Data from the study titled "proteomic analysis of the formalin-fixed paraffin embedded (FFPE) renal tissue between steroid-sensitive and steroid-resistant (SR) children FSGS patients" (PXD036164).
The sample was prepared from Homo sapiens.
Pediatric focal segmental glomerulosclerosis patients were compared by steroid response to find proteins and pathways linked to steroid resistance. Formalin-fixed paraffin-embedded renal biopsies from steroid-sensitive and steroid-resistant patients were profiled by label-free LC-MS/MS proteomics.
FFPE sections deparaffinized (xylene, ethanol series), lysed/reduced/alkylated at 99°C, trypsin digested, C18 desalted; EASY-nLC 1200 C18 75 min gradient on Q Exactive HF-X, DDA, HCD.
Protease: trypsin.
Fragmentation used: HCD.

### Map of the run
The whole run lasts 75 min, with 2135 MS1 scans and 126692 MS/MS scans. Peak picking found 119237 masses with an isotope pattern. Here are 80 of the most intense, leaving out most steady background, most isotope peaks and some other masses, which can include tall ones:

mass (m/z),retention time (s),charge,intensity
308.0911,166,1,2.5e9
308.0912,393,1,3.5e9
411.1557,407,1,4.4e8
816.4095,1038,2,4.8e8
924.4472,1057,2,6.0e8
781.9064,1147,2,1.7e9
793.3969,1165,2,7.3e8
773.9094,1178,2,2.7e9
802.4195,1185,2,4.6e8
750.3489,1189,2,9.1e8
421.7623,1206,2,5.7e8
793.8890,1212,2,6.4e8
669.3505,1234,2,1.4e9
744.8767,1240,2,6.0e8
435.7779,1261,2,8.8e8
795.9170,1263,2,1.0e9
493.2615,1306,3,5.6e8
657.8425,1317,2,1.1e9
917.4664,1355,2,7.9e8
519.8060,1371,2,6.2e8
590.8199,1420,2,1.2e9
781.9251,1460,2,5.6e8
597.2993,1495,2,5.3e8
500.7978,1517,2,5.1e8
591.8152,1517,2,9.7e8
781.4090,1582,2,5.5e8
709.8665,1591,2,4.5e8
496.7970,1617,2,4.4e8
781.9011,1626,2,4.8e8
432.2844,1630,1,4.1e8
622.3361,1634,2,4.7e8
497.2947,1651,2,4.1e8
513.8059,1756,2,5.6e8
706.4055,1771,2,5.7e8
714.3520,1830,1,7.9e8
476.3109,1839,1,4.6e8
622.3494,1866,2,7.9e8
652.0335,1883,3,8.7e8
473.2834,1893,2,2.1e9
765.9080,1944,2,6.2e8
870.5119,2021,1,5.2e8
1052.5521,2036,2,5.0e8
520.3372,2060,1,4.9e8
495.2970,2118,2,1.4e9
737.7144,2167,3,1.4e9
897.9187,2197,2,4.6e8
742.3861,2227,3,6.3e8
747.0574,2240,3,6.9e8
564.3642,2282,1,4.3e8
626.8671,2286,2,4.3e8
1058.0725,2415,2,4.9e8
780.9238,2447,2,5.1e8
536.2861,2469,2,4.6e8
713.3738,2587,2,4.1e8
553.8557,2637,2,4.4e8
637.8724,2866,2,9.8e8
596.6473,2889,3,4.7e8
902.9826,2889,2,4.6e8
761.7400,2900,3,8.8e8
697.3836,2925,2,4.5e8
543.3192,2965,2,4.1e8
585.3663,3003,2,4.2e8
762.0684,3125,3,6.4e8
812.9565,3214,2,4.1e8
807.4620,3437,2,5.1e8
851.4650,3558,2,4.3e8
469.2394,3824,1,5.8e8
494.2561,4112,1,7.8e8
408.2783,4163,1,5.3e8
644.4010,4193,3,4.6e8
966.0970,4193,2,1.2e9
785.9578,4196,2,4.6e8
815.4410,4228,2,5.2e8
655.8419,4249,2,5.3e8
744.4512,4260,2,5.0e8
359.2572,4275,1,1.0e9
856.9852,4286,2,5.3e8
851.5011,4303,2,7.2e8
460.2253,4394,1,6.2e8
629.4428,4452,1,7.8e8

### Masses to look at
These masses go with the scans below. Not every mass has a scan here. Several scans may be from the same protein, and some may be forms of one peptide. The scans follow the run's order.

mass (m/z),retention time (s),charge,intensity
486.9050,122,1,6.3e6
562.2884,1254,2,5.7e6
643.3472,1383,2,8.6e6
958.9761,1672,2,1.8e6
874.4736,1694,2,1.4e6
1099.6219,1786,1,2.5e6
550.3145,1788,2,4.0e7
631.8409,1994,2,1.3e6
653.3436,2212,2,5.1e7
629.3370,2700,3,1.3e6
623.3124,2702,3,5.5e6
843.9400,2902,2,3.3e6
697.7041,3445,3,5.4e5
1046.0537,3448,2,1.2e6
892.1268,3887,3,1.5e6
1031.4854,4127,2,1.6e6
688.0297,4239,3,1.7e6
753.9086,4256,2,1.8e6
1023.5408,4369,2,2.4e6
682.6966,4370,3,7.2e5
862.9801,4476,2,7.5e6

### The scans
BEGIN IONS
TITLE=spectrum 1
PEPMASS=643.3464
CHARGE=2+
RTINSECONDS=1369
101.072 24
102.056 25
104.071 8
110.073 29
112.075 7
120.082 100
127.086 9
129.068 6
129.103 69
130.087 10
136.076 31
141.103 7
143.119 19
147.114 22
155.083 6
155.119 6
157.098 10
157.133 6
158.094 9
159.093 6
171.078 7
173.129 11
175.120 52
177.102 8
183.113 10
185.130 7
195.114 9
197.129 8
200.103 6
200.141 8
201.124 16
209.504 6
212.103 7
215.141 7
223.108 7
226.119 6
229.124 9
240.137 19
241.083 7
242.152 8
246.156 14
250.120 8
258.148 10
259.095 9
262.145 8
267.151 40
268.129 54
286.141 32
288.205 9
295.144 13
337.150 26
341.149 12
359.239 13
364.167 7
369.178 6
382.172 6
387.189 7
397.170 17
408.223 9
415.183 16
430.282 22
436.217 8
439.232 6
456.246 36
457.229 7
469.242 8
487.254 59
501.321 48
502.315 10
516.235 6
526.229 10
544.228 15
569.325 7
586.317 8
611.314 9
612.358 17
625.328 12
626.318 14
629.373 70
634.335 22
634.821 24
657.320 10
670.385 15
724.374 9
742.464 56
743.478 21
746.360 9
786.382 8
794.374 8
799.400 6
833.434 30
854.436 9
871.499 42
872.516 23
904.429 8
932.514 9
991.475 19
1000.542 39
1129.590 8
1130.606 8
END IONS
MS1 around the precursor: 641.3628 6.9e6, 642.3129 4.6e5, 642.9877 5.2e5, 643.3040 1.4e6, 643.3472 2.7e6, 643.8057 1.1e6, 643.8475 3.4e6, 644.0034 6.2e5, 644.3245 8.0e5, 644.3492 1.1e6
Sequence: (fo)-KEEELQAALAR, 70%; K(fo)EEELQAALAR, 20%
Protein: Myosin-9 (MYH9, P35579) (or a close relative)
Annotation (top candidate):
175.120	y1 +R
246.156	y2 +A
359.239	y3 +L
430.282	y4 +A
501.321	y5 +A
629.373	y6 +Q
742.464	y7 +L
871.499	y8 +E
1000.542	y9 +E
1129.590	y10 +E
157.098	b1 +(fo)-K
286.141	b2 +E
415.183	b3 +E
544.228	b4 +E
657.320	b5 +L
158.094	y1-NH3
612.358	y6-NH3
268.129	b2-H2O
397.170	b3-H2O
129.103	a1
258.148	a2
387.189	a3
516.235	a4
634.335	prec-H2O²⁺
634.821	prec-NH3²⁺
101.072	Imm-Q
102.056	Imm-E

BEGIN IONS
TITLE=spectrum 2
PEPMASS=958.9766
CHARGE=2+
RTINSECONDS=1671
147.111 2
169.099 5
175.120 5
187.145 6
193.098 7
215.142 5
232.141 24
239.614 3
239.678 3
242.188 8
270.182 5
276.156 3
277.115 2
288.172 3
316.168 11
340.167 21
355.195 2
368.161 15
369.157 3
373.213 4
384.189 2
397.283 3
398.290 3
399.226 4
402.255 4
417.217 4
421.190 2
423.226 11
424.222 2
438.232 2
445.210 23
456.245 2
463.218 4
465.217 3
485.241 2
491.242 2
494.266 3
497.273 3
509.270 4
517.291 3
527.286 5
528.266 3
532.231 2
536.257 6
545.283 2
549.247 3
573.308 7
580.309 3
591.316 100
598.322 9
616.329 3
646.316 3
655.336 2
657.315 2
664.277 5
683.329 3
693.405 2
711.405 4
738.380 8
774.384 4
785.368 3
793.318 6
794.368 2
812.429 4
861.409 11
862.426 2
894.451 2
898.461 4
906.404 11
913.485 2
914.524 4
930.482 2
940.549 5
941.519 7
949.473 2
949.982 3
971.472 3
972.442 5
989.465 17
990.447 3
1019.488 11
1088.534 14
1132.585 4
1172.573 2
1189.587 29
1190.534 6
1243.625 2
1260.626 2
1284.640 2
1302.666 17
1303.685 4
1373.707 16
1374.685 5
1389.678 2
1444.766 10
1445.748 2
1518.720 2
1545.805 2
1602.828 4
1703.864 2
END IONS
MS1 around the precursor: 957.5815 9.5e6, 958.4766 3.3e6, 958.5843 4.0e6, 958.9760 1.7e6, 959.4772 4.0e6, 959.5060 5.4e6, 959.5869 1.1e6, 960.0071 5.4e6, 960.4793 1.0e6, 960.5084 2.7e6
Sequence: K(fo)LEEEQIILEDQNC(cam)K, 40%; something else, 60%
Protein: Myosin-9 (MYH9, P35579), if the peptide is right
Annotation:
147.111	y1 +K
421.190	y3 +NC(cam)
549.247	y4 +Q
664.277	y5 +D
793.318	y6 +E
906.404	y7 +L
1019.488	y8 +I
1132.585	y9 +I
1260.626	y10 +Q
1389.678	y11 +E
1518.720	y12 +E
270.182	b2 +K(fo)L
399.226	b3 +E
528.266	b4 +E
657.315	b5 +E
785.368	b6 +Q
898.461	b7 +I
532.231	y4-NH3
1243.625	y10-NH3
497.273	b8-H2O²⁺
242.188	a2
949.982	prec-H2O²⁺

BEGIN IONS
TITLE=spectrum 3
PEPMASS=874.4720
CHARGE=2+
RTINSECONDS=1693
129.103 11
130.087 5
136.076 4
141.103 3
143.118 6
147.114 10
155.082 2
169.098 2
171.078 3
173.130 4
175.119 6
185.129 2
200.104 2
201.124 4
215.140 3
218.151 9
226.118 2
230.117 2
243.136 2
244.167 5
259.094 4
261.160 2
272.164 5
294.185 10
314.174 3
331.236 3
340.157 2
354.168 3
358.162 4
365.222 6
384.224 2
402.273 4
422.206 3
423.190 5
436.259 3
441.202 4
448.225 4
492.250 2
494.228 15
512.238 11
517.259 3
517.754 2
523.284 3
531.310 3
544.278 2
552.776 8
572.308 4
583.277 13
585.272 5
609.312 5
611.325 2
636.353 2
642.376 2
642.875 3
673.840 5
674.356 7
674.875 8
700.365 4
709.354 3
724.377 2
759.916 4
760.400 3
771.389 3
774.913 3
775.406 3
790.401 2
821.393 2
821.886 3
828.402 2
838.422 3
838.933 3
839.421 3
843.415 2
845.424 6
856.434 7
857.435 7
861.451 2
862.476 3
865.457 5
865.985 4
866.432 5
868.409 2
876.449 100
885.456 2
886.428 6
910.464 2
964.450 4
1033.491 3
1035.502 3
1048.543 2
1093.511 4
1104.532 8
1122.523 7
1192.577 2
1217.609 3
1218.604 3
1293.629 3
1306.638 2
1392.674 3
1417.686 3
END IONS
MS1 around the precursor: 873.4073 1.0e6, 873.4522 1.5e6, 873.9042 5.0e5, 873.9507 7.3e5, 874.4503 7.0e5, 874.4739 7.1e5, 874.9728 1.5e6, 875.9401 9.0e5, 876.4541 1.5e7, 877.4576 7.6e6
Sequence: AQTK(me)EQADFAIEALAK, 55%; AQTK(me)EQADFALEALAK, 25%; AQTKE(me)QADFALEALAK, 10%
Protein: Myosin-9 (MYH9, P35579) (or a close relative)
Annotation (top candidate):
147.114	y1 +K
218.151	y2 +A
331.236	y3 +L
402.273	y4 +A
531.310	y5 +E
774.913	y14²⁺
838.933	y15²⁺ +Q
200.104	b2 +AQ
572.308	b5 +TK(me)E
700.365	b6 +Q
771.389	b7 +A
886.428	b8 +D
1033.491	b9 +F
517.259	b9²⁺
1104.532	b10 +A
552.776	b10²⁺
1217.609	b11 +I
609.312	b11²⁺
673.840	b12²⁺ +E
1417.686	b13 +A
709.354	b13²⁺
129.103	y1-H2O
130.087	y1-NH3
201.124	y2-NH3
868.409	b8-H2O
865.457	prec-H2O²⁺
314.174	int. AIE
1218.604	b11 iso1

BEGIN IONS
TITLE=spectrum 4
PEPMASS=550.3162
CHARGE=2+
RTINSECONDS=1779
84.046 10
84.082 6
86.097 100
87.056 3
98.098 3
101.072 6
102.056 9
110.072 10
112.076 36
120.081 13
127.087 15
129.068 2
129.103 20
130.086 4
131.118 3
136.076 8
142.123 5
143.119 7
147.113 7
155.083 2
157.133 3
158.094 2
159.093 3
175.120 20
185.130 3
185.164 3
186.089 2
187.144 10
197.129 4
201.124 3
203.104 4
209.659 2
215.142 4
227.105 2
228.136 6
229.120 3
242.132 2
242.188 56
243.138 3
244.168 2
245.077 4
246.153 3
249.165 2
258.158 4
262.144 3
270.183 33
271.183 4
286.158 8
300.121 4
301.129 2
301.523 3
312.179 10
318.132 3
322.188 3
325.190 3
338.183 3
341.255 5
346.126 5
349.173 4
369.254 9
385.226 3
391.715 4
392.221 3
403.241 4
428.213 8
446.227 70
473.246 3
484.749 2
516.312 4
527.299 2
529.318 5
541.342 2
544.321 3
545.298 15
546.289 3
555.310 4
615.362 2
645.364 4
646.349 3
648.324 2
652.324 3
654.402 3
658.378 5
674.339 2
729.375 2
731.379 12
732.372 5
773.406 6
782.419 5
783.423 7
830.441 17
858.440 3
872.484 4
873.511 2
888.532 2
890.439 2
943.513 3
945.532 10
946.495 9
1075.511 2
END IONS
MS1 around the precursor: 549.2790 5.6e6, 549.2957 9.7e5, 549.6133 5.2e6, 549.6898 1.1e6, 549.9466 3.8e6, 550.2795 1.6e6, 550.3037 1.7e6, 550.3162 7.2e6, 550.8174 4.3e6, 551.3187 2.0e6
Sequence: K(fo)LVWVPSDK, 90%
Protein: Myosin-9 (MYH9, P35579)
Annotation:
147.113	y1 +K
262.144	y2 +D
349.173	y3 +S
446.227	y4 +P
545.298	y5 +V
731.379	y6 +W
830.441	y7 +V
270.183	b2 +K(fo)L
369.254	b3 +V
654.402	b5 +WV
130.086	y1-NH3
428.213	y4-H2O
129.103	a1
242.188	a2
341.255	a3
197.129	int. VP
286.158	int. VW
300.121	int. PSD
385.226	int. VWV
84.082	Imm-K-NH3
86.097	Imm-L/I
159.093	Imm-W

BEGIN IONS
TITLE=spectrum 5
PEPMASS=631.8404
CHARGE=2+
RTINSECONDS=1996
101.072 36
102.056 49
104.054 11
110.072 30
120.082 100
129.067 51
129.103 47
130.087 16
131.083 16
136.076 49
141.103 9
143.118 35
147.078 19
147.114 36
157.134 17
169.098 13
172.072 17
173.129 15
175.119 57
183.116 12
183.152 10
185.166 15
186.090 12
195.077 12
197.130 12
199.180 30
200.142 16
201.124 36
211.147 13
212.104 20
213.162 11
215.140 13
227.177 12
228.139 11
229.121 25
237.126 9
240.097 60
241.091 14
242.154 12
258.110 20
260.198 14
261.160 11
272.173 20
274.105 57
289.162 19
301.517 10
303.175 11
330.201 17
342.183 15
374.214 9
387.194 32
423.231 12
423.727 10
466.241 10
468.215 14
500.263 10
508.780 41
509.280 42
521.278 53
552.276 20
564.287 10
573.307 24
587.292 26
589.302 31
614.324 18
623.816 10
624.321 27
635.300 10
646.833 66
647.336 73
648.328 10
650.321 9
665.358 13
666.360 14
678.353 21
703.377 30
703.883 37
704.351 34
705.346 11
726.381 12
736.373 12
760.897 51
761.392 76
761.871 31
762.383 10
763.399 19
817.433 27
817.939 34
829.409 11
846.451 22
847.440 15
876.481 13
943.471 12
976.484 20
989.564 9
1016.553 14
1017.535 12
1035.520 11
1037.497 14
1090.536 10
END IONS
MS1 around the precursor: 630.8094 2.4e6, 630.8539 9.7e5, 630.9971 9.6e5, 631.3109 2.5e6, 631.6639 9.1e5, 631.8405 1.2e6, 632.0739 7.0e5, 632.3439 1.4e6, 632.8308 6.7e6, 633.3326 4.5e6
Sequence: (cam)-TDLLLEPYNK, 30%; TD(cam)LLLEPYNK, 10%; something else, 60%
Protein: Myosin-9 (MYH9, P35579), if the peptide is right
Annotation (top candidate):
147.114	y1 +K
261.160	y2 +N
521.278	y4 +PY
650.321	y5 +E
763.399	y6 +L
876.481	y7 +L
989.564	y8 +L
274.105	b2 +(cam)-TD
387.194	b3 +L
500.263	b4 +L
129.103	y1-H2O
130.087	y1-NH3
131.083	a1
102.056	Imm-E
136.076	Imm-Y

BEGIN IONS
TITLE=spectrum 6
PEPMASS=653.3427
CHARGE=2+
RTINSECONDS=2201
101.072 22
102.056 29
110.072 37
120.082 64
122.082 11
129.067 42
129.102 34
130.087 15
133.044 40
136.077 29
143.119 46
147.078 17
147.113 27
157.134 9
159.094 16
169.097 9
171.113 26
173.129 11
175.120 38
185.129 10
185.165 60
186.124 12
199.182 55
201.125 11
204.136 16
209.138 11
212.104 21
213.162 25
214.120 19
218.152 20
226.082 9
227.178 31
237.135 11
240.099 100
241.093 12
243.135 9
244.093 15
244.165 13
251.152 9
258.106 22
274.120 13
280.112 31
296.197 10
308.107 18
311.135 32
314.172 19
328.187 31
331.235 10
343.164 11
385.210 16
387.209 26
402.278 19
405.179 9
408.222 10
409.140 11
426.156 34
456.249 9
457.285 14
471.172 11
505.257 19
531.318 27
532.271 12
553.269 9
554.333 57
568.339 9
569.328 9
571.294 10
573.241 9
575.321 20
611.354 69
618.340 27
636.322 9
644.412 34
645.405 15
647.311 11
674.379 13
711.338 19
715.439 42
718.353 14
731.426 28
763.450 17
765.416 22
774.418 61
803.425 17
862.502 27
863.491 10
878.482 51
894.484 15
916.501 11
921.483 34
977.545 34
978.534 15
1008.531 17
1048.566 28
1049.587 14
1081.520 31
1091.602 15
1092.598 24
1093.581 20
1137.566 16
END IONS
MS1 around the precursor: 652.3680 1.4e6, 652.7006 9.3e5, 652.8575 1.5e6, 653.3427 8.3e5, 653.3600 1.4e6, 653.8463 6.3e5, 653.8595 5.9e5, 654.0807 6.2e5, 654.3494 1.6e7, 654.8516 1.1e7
Sequence: EQADFALEALAK, 50%; EQADFAIEALAK, 50%
Protein: Myosin-9 (MYH9, P35579) (or a close relative)
Annotation (top candidate):
147.113	y1 +K
218.152	y2 +A
331.235	y3 +L
402.278	y4 +A
531.318	y5 +E
715.439	y7 +AL
862.502	y8 +F
977.545	y9 +D
1048.566	y10 +A
258.106	b2 +EQ
129.102	y1-H2O
130.087	y1-NH3
201.125	y2-NH3
240.099	b2-H2O
311.135	b3-H2O
426.156	b4-H2O
573.241	b5-H2O
102.056	a1
314.172	int. ALE
385.210	int. ALEA
405.179	int. ADFA
101.072	Imm-Q
120.082	Imm-F

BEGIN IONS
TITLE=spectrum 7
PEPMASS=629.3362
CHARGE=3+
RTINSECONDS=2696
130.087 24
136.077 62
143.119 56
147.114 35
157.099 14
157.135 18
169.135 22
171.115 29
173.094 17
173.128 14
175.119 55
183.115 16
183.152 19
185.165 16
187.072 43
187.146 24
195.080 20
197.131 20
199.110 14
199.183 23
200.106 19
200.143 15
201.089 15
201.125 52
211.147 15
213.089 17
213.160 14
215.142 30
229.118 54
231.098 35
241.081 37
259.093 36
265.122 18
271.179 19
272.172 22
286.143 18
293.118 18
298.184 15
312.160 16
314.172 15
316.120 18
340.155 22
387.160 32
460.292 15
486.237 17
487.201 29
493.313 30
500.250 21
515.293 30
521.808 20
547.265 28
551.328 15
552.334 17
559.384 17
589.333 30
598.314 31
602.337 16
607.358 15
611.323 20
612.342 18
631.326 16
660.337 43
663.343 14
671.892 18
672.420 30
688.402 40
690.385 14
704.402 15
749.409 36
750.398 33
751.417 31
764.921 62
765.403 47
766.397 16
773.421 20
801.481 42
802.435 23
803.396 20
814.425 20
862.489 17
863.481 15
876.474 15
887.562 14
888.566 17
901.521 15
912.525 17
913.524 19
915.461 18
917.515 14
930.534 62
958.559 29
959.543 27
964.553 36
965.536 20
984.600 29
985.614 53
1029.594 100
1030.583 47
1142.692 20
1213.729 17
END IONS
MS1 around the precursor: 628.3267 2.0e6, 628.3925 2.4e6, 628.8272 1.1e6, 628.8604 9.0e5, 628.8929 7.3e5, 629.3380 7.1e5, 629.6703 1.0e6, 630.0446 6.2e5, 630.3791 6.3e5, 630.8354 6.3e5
Sequence: EEVGEEAIVELVENGK(me)K, 80%; something else, 20%
Protein: Myosin-9 (MYH9, P35579), if the peptide is right
Annotation:
147.114	y1 +K
460.292	y4 +NGK(me)
589.333	y5 +E
688.402	y6 +V
801.481	y7 +L
930.534	y8 +E
1029.594	y9 +V
515.293	y9²⁺
1142.692	y10 +I
1213.729	y11 +A
607.358	y11²⁺
671.892	y12²⁺ +E
764.921	y14²⁺ +GE
259.093	b2 +EE
130.087	y1-NH3
912.525	y8-H2O
241.081	b2-H2O
340.155	b3-H2O
231.098	a2
286.143	int. EVG
314.172	int. EAI
913.524	y8-H2O iso1

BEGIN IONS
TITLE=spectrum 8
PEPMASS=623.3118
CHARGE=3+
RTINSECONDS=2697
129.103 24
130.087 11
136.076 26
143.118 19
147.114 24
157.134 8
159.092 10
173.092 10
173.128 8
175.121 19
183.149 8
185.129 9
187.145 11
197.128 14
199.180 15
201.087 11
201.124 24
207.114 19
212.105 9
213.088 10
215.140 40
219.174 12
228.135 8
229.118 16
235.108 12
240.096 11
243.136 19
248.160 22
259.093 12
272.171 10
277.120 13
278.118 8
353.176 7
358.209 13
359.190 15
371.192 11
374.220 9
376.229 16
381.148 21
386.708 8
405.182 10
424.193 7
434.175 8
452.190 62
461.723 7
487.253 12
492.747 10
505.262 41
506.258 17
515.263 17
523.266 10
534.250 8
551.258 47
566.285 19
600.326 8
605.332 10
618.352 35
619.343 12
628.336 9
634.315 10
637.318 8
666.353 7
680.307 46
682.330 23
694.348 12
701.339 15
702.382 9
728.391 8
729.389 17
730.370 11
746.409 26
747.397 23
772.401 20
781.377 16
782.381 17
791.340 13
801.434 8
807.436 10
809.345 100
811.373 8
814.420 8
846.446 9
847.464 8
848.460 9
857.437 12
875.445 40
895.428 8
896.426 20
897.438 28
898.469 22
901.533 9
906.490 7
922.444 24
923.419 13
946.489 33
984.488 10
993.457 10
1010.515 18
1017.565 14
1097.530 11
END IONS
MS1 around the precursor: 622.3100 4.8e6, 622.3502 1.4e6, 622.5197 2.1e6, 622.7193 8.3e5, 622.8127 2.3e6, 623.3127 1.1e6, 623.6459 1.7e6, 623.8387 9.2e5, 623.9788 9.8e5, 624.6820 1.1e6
Sequence: (fo)-HSQAVEELAEQLEQTK, 70%; HS(fo)QAVEELAEQLEQTK, 5%; something else, 25%
Protein: Myosin-9 (MYH9, P35579), if the peptide is right
Annotation (top candidate):
147.114	y1 +K
248.160	y2 +T
505.262	y4 +EQ
618.352	y5 +L
746.409	y6 +Q
875.445	y7 +E
946.489	y8 +A
381.148	b3 +(fo)-HSQ
452.190	b4 +A
551.258	b5 +V
680.307	b6 +E
809.345	b7 +E
405.182	b7²⁺
922.444	b8 +L
461.723	b8²⁺
993.457	b9 +A
682.330	b12²⁺ +EQL
129.103	y1-H2O
130.087	y1-NH3
358.209	y3-H2O
359.190	y3-NH3
487.253	y4-H2O
600.326	y5-H2O
728.391	y6-H2O
729.389	y6-NH3
857.437	y7-H2O
434.175	b4-H2O
791.340	b7-H2O
424.193	a4
523.266	a5
157.134	int. LA-CO
173.092	int. AE-CO
185.129	int. LA
201.087	int. AE
201.124	int. VE-CO
215.140	int. EL-CO
229.118	int. VE
243.136	int. EL
259.093	int. EE
371.192	int. EQL

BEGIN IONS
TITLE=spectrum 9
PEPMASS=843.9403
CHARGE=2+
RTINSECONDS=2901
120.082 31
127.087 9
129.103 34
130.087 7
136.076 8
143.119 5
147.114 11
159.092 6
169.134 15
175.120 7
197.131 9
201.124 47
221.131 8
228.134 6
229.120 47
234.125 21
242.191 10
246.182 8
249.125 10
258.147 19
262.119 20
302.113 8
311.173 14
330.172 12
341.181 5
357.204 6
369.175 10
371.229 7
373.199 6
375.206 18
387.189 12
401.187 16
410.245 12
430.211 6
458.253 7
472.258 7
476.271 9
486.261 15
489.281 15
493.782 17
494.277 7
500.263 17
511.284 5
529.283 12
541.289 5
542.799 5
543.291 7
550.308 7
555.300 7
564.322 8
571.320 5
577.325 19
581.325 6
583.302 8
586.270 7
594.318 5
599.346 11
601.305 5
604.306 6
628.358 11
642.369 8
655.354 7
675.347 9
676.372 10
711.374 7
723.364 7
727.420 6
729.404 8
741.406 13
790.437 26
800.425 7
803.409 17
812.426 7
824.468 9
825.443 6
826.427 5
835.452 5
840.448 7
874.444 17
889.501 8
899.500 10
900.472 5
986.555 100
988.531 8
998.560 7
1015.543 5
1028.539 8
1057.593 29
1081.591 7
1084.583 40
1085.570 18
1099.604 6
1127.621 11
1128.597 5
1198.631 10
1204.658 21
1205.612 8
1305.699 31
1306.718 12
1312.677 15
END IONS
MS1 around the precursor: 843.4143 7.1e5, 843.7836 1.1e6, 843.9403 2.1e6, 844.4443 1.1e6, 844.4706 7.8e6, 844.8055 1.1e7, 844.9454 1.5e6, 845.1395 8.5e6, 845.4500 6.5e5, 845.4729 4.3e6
Sequence: unidentified

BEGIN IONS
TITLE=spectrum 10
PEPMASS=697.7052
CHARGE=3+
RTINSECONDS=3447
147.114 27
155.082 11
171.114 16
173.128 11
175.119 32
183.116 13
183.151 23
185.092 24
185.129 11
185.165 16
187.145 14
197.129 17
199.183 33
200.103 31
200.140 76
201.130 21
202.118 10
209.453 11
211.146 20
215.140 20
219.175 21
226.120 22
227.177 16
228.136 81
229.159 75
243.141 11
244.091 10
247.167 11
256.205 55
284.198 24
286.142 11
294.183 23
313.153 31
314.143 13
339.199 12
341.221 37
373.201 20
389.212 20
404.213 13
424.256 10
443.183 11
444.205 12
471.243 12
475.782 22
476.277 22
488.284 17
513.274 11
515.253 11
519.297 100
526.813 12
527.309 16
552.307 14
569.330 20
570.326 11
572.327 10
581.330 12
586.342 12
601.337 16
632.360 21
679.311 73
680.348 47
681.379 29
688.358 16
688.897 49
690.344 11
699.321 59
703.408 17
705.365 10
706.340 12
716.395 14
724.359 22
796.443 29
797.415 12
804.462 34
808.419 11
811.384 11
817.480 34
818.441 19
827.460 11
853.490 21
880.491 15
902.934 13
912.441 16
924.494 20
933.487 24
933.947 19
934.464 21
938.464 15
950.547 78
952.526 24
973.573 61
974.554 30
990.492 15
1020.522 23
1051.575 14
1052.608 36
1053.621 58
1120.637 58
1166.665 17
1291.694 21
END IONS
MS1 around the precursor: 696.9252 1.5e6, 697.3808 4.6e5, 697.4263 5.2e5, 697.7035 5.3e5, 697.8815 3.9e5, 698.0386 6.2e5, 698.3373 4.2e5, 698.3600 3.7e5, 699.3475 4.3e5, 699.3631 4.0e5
Sequence: (cam)-IIGLDQVAGM(ox)SETALPGAFK, 90%
Protein: Myosin-9 (MYH9, P35579)
Annotation:
147.114	y1 +K
294.183	y2 +F
183.116	y3²⁺ +A
519.297	y5 +PG
703.408	y7 +AL
804.462	y8 +T
1020.522	y10 +SE
171.114	b1 +(cam)-I
284.198	b2 +I
341.221	b3 +G
569.330	b5 +LD
256.205	a2
226.120	int. PGA
228.136	int. VAG
286.142	int. GLD

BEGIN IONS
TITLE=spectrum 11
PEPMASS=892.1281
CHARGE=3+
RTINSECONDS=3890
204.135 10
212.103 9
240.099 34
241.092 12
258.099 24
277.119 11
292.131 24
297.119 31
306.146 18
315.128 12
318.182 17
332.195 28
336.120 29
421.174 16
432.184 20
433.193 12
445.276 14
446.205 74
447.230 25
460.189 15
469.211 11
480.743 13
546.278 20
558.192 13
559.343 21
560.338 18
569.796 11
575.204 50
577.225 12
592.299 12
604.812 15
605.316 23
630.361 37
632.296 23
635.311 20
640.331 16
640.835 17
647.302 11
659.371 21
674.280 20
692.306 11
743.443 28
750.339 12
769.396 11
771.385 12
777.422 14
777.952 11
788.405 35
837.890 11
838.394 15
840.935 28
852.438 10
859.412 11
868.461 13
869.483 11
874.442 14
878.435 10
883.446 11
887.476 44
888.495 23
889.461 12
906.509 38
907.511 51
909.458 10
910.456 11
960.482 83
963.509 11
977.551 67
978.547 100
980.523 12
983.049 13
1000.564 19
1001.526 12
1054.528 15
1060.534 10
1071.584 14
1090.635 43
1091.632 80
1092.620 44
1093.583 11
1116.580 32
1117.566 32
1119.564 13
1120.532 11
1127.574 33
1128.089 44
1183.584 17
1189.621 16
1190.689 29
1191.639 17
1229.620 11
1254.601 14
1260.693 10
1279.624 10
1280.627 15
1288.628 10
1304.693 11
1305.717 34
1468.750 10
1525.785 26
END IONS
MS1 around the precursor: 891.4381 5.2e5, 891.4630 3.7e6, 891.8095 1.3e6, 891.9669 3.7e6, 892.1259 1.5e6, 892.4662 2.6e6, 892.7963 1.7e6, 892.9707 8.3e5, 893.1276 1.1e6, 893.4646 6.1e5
Sequence: SGFEPASLK(me)EEVGEEAIVELVENGK, 55%; SGFEPASLKE(me)EVGEEAIVELVENGK, 20%; something else, 25%
Protein: Myosin-9 (MYH9, P35579), if the peptide is right
Annotation (top candidate):
204.135	y2 +GK
318.182	y3 +N
546.278	y5 +VE
659.371	y6 +L
788.405	y7 +E
887.476	y8 +V
1000.564	y9 +I
1071.584	y10 +A
1127.574	y21²⁺
292.131	b3 +SGF
421.174	b4 +E
1060.534	b10
1288.628	b12 +EV
837.890	b16²⁺
771.385	y7-NH3
869.483	y8-H2O
592.299	y11-NH3²⁺
1468.750	y14-NH3
1183.584	y22-NH3²⁺
838.394	b16²⁺ iso1

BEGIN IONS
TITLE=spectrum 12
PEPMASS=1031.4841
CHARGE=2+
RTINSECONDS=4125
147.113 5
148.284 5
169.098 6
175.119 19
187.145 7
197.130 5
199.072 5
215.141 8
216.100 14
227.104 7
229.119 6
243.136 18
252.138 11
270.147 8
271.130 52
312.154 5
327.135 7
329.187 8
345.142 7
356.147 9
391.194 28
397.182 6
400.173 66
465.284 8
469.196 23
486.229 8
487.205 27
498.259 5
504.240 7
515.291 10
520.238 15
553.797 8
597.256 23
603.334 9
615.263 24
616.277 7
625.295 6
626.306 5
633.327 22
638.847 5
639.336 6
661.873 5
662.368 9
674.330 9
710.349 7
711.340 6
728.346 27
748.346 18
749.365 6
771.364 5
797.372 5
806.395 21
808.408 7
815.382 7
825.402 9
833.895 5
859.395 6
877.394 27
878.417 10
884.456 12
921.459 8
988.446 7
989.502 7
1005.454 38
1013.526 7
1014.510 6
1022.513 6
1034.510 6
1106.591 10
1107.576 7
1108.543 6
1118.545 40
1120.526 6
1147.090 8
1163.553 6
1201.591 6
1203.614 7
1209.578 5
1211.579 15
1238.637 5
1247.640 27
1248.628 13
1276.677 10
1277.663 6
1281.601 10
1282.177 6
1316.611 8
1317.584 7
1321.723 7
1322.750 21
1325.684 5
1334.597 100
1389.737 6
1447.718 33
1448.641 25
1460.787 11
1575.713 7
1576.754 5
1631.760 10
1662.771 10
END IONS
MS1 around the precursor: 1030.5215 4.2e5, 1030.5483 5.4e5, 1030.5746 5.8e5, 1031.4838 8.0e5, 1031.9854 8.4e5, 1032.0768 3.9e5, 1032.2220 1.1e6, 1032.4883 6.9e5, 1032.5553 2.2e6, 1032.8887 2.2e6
Sequence: (fo)-ELESQISELQEDLESER, 90%
Protein: Myosin-9 (MYH9, P35579)
Annotation:
175.119	y1 +R
391.194	y3 +SE
520.238	y4 +E
633.327	y5 +L
748.346	y6 +D
877.394	y7 +E
1005.454	y8 +Q
1118.545	y9 +L
1334.597	y11 +SE
1662.771	y14 +SQI
271.130	b2 +(fo)-EL
400.173	b3 +E
487.205	b4 +S
615.263	b5 +Q
728.346	b6 +I
815.382	b7 +S
1316.611	y11-H2O
1317.584	y11-NH3
469.196	b4-H2O
597.256	b5-H2O
797.372	b7-H2O
243.136	a2
216.100	int. SQ
229.119	int. DL
345.142	int. ESQ

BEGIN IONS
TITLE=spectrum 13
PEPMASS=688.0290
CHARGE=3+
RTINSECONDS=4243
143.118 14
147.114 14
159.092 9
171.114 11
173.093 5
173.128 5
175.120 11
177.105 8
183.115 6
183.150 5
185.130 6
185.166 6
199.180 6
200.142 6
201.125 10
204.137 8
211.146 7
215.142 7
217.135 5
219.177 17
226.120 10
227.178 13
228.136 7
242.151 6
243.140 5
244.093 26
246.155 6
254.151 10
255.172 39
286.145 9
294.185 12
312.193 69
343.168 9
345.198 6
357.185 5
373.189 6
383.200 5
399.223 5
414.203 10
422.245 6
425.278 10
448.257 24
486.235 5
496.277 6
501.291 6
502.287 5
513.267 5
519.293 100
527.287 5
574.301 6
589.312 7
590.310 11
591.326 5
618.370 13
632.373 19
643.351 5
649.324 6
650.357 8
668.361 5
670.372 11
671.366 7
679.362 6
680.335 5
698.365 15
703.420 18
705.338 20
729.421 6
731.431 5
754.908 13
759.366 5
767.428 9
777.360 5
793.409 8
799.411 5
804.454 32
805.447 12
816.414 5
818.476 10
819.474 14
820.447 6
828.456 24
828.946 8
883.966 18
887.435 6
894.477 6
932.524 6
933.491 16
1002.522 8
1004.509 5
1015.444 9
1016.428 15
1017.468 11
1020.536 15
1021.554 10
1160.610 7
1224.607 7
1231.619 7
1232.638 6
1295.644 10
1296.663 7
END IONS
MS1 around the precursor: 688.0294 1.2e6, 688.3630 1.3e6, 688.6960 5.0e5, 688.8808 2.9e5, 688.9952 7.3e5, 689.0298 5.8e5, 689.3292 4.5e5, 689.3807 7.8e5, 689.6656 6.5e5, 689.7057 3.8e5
Compared with scan 10, this peptide measures about 29.03 Da lighter. Shared peaks include that scan's y1, y2, y3²⁺, y5, y7, y8 and y10. Moved by the same mass: scan 10's b2 to 255.172, b3 to 312.193.
Sequence: (fo)-IIGLDQVAGM(ox)SETALPGAFK, 85%; something else, 15%
Protein: Myosin-9 (MYH9, P35579)
Annotation:
147.114	y1 +K
294.185	y2 +F
183.115	y3²⁺ +A
422.245	y4 +G
519.293	y5 +P
632.373	y6 +L
703.420	y7 +A
804.454	y8 +T
933.491	y9 +E
1020.536	y10 +S
1224.607	y12 +GM(ox)
1295.644	y13 +A
255.172	b2 +(fo)-II
312.193	b3 +G
425.278	b4 +L
668.361	b6 +DQ
767.428	b7 +V
1002.522	y10-H2O
650.357	b6-H2O
820.447	b8-H2O
227.178	a2
226.120	int. PGA
228.136	int. VAG
373.189	int. PGAF
399.223	int. IGLD
414.203	int. GLDQ

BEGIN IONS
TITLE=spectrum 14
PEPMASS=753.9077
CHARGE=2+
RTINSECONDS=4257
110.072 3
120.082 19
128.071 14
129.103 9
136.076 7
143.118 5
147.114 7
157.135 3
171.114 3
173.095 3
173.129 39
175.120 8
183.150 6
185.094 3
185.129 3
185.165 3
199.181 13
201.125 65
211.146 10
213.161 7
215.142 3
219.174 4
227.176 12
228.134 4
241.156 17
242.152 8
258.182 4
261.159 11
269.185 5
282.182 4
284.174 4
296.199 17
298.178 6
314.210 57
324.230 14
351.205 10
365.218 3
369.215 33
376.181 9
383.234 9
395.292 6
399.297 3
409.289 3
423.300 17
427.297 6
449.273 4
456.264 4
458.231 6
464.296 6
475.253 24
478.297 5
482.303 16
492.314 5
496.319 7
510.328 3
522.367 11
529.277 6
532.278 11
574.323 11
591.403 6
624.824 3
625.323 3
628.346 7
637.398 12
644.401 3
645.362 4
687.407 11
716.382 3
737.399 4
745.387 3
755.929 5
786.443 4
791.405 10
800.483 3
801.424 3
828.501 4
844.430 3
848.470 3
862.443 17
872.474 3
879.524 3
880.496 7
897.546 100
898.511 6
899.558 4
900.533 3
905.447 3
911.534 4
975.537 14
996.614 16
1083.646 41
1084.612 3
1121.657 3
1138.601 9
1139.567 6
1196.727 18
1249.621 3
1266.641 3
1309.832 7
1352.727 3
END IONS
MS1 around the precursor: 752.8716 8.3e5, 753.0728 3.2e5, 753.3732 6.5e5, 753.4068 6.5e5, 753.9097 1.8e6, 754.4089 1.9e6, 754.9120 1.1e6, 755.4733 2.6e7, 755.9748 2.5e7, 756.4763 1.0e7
Sequence: (fo)-VIQYLAYVASSHK, 80%; something else, 20%
Protein: Myosin-9 (MYH9, P35579), if the peptide is right
Annotation:
147.114	y1 +K
284.174	y2 +H
458.231	y4 +SS
529.277	y5 +A
628.346	y6 +V
791.405	y7 +Y
862.443	y8 +A
975.537	y9 +L
1138.601	y10 +Y
1266.641	y11 +Q
128.071	b1 +(fo)-V
241.156	b2 +I
369.215	b3 +Q
532.278	b4 +Y
645.362	b5 +L
129.103	y1-H2O
844.430	y8-H2O
1249.621	y11-NH3
624.824	y11-H2O²⁺
625.323	y11-NH3²⁺
351.205	b3-H2O
213.161	a2
745.387	prec-NH3²⁺
110.072	Imm-H
136.076	Imm-Y

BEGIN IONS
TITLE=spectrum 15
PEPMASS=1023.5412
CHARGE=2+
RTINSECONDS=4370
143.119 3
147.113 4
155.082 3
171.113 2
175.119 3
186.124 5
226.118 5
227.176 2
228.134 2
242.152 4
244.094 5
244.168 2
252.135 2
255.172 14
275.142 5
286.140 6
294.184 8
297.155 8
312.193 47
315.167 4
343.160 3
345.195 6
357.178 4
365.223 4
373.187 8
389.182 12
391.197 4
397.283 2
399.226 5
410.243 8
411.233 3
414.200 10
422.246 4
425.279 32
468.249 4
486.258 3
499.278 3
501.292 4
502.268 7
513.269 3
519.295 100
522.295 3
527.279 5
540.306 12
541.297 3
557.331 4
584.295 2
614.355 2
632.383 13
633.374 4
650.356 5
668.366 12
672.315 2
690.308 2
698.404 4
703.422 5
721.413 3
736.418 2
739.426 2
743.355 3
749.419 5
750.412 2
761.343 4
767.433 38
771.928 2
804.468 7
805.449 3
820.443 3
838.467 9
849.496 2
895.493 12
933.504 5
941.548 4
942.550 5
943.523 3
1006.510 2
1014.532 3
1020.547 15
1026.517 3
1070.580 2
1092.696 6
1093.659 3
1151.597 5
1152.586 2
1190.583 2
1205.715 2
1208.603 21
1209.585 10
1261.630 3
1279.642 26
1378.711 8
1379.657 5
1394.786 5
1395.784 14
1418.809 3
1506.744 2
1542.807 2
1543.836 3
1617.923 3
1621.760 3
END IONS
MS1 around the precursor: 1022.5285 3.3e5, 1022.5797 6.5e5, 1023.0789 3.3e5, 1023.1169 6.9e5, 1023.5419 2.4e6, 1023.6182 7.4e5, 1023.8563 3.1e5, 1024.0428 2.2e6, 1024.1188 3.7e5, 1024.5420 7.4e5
Against scan 13, this peptide measures about 16.00 Da lighter. Recurring here: scan 13's y2, y4, y5, y6, y7, y8, y9 and y10. Moved by the same mass: that scan's y12 to 1208.603, y13 to 1279.642.
Sequence: (fo)-IIGLDQVAGMSETALPGAFK, 90%
Protein: Myosin-9 (MYH9, P35579)
Annotation:
147.113	y1 +K
294.184	y2 +F
365.223	y3 +A
422.246	y4 +G
519.295	y5 +P
632.383	y6 +L
703.422	y7 +A
804.468	y8 +T
933.504	y9 +E
1020.547	y10 +S
1151.597	y11 +M
1208.603	y12 +G
1279.642	y13 +A
1378.711	y14 +V
1506.744	y15 +Q
255.172	b2 +(fo)-II
312.193	b3 +G
425.279	b4 +L
540.306	b5 +D
668.366	b6 +Q
767.433	b7 +V
838.467	b8 +A
895.493	b9 +G
1026.517	b10 +M
502.268	y5-NH3
1190.583	y12-H2O
1261.630	y13-H2O
522.295	b5-H2O
650.356	b6-H2O
749.419	b7-H2O
750.412	b7-NH3
227.176	a2
397.283	a4
1014.532	prec-H2O²⁺
143.119	int. IG-CO
155.082	int. PG
171.113	int. IG
226.118	int. PGA
228.134	int. QV
244.094	int. DQ
286.140	int. GLD
357.178	int. LDQ
373.187	int. PGAF
399.226	int. IGLD
414.200	int. GLDQ

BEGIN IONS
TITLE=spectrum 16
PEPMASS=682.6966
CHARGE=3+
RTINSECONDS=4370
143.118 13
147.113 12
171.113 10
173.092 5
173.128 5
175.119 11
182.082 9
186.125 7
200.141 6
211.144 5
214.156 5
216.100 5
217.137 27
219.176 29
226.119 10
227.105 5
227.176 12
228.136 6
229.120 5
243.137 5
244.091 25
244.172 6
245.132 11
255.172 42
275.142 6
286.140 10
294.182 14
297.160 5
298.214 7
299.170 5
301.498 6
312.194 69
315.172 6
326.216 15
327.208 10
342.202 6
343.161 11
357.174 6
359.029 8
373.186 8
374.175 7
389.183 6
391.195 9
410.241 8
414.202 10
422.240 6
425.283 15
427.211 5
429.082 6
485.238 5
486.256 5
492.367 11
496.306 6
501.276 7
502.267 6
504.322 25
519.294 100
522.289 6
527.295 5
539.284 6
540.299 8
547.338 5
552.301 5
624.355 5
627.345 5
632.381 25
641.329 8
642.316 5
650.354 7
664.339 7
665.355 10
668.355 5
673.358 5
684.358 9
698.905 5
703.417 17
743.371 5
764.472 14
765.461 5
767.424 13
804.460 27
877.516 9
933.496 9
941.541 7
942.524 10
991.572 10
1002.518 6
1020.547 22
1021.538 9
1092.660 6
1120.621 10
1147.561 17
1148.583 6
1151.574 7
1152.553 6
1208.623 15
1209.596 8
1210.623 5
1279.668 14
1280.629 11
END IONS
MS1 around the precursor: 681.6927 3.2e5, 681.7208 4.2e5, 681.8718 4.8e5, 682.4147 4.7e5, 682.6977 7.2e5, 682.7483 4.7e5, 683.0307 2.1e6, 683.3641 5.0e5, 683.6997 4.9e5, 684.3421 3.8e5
The same neutral mass as scan 15, at another charge and at about the same time. Recurring here: that scan's y4, y5, y6, y7, y8, y9, y10 and y11.
Sequence: (fo)-IIGLDQVAGMSETALPGAFK, 85%; something else, 15%
Protein: Myosin-9 (MYH9, P35579)
Annotation:
147.113	y1 +K
294.182	y2 +F
422.240	y4 +GA
519.294	y5 +P
632.381	y6 +L
703.417	y7 +A
804.460	y8 +T
933.496	y9 +E
1020.547	y10 +S
1151.574	y11 +M
255.172	b2 +(fo)-II
312.194	b3 +G
425.283	b4 +L
540.299	b5 +D
668.355	b6 +Q
767.424	b7 +V
502.267	y5-NH3
1002.518	y10-H2O
522.289	b5-H2O
650.354	b6-H2O
227.176	a2
226.119	int. PGA
228.136	int. VAG
286.140	int. GLD
299.170	int. QVA
343.161	int. DQV
373.186	int. PGAF
414.202	int. GLDQ

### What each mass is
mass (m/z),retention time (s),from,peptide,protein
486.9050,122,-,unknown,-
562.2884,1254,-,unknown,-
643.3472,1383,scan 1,(fo)-KEEELQAALAR (site uncertain),MYH9 (or a close relative)
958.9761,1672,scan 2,K(fo)LEEEQIILEDQNC(cam)K (only a guess),"MYH9, if the peptide is right"
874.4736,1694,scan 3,AQTK(me)EQADFAIEALAK (site uncertain),MYH9 (or a close relative)
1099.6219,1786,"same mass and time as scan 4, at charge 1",K(fo)LVWVPSDK,MYH9
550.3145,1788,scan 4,K(fo)LVWVPSDK,MYH9
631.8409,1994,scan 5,(cam)-TDLLLEPYNK (only a guess),"MYH9, if the peptide is right"
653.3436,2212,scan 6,EQADFALEALAK (I or L uncertain),MYH9 (or a close relative)
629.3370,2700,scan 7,EEVGEEAIVELVENGK(me)K (uncertain),"MYH9, if the peptide is right"
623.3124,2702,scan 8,(fo)-HSQAVEELAEQLEQTK (uncertain),"MYH9, if the peptide is right"
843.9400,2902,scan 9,unknown,-
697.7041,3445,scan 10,(cam)-IIGLDQVAGM(ox)SETALPGAFK,MYH9
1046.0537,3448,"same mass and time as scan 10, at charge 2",(cam)-IIGLDQVAGM(ox)SETALPGAFK,MYH9
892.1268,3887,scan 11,SGFEPASLK(me)EEVGEEAIVELVENGK (uncertain),"MYH9, if the peptide is right"
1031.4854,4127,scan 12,(fo)-ELESQISELQEDLESER,MYH9
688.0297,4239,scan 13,(fo)-IIGLDQVAGM(ox)SETALPGAFK,MYH9
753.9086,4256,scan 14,(fo)-VIQYLAYVASSHK (uncertain),"MYH9, if the peptide is right"
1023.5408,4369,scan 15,(fo)-IIGLDQVAGMSETALPGAFK,MYH9
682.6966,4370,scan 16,(fo)-IIGLDQVAGMSETALPGAFK,MYH9
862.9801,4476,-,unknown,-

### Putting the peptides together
- Scans 1, 3, 4, 6, 10, 12, 13, 15 and 16: 6 peptides of Myosin-9 (MYH9, P35579). These scans cover residues 30-38, 404-419, 618-637, 1081-1091 and 1108-1124 of its 1960 residues. 3 of the peptides could also come from a close relative. Scans 2, 5, 7, 8, 11 and 14 may belong here too.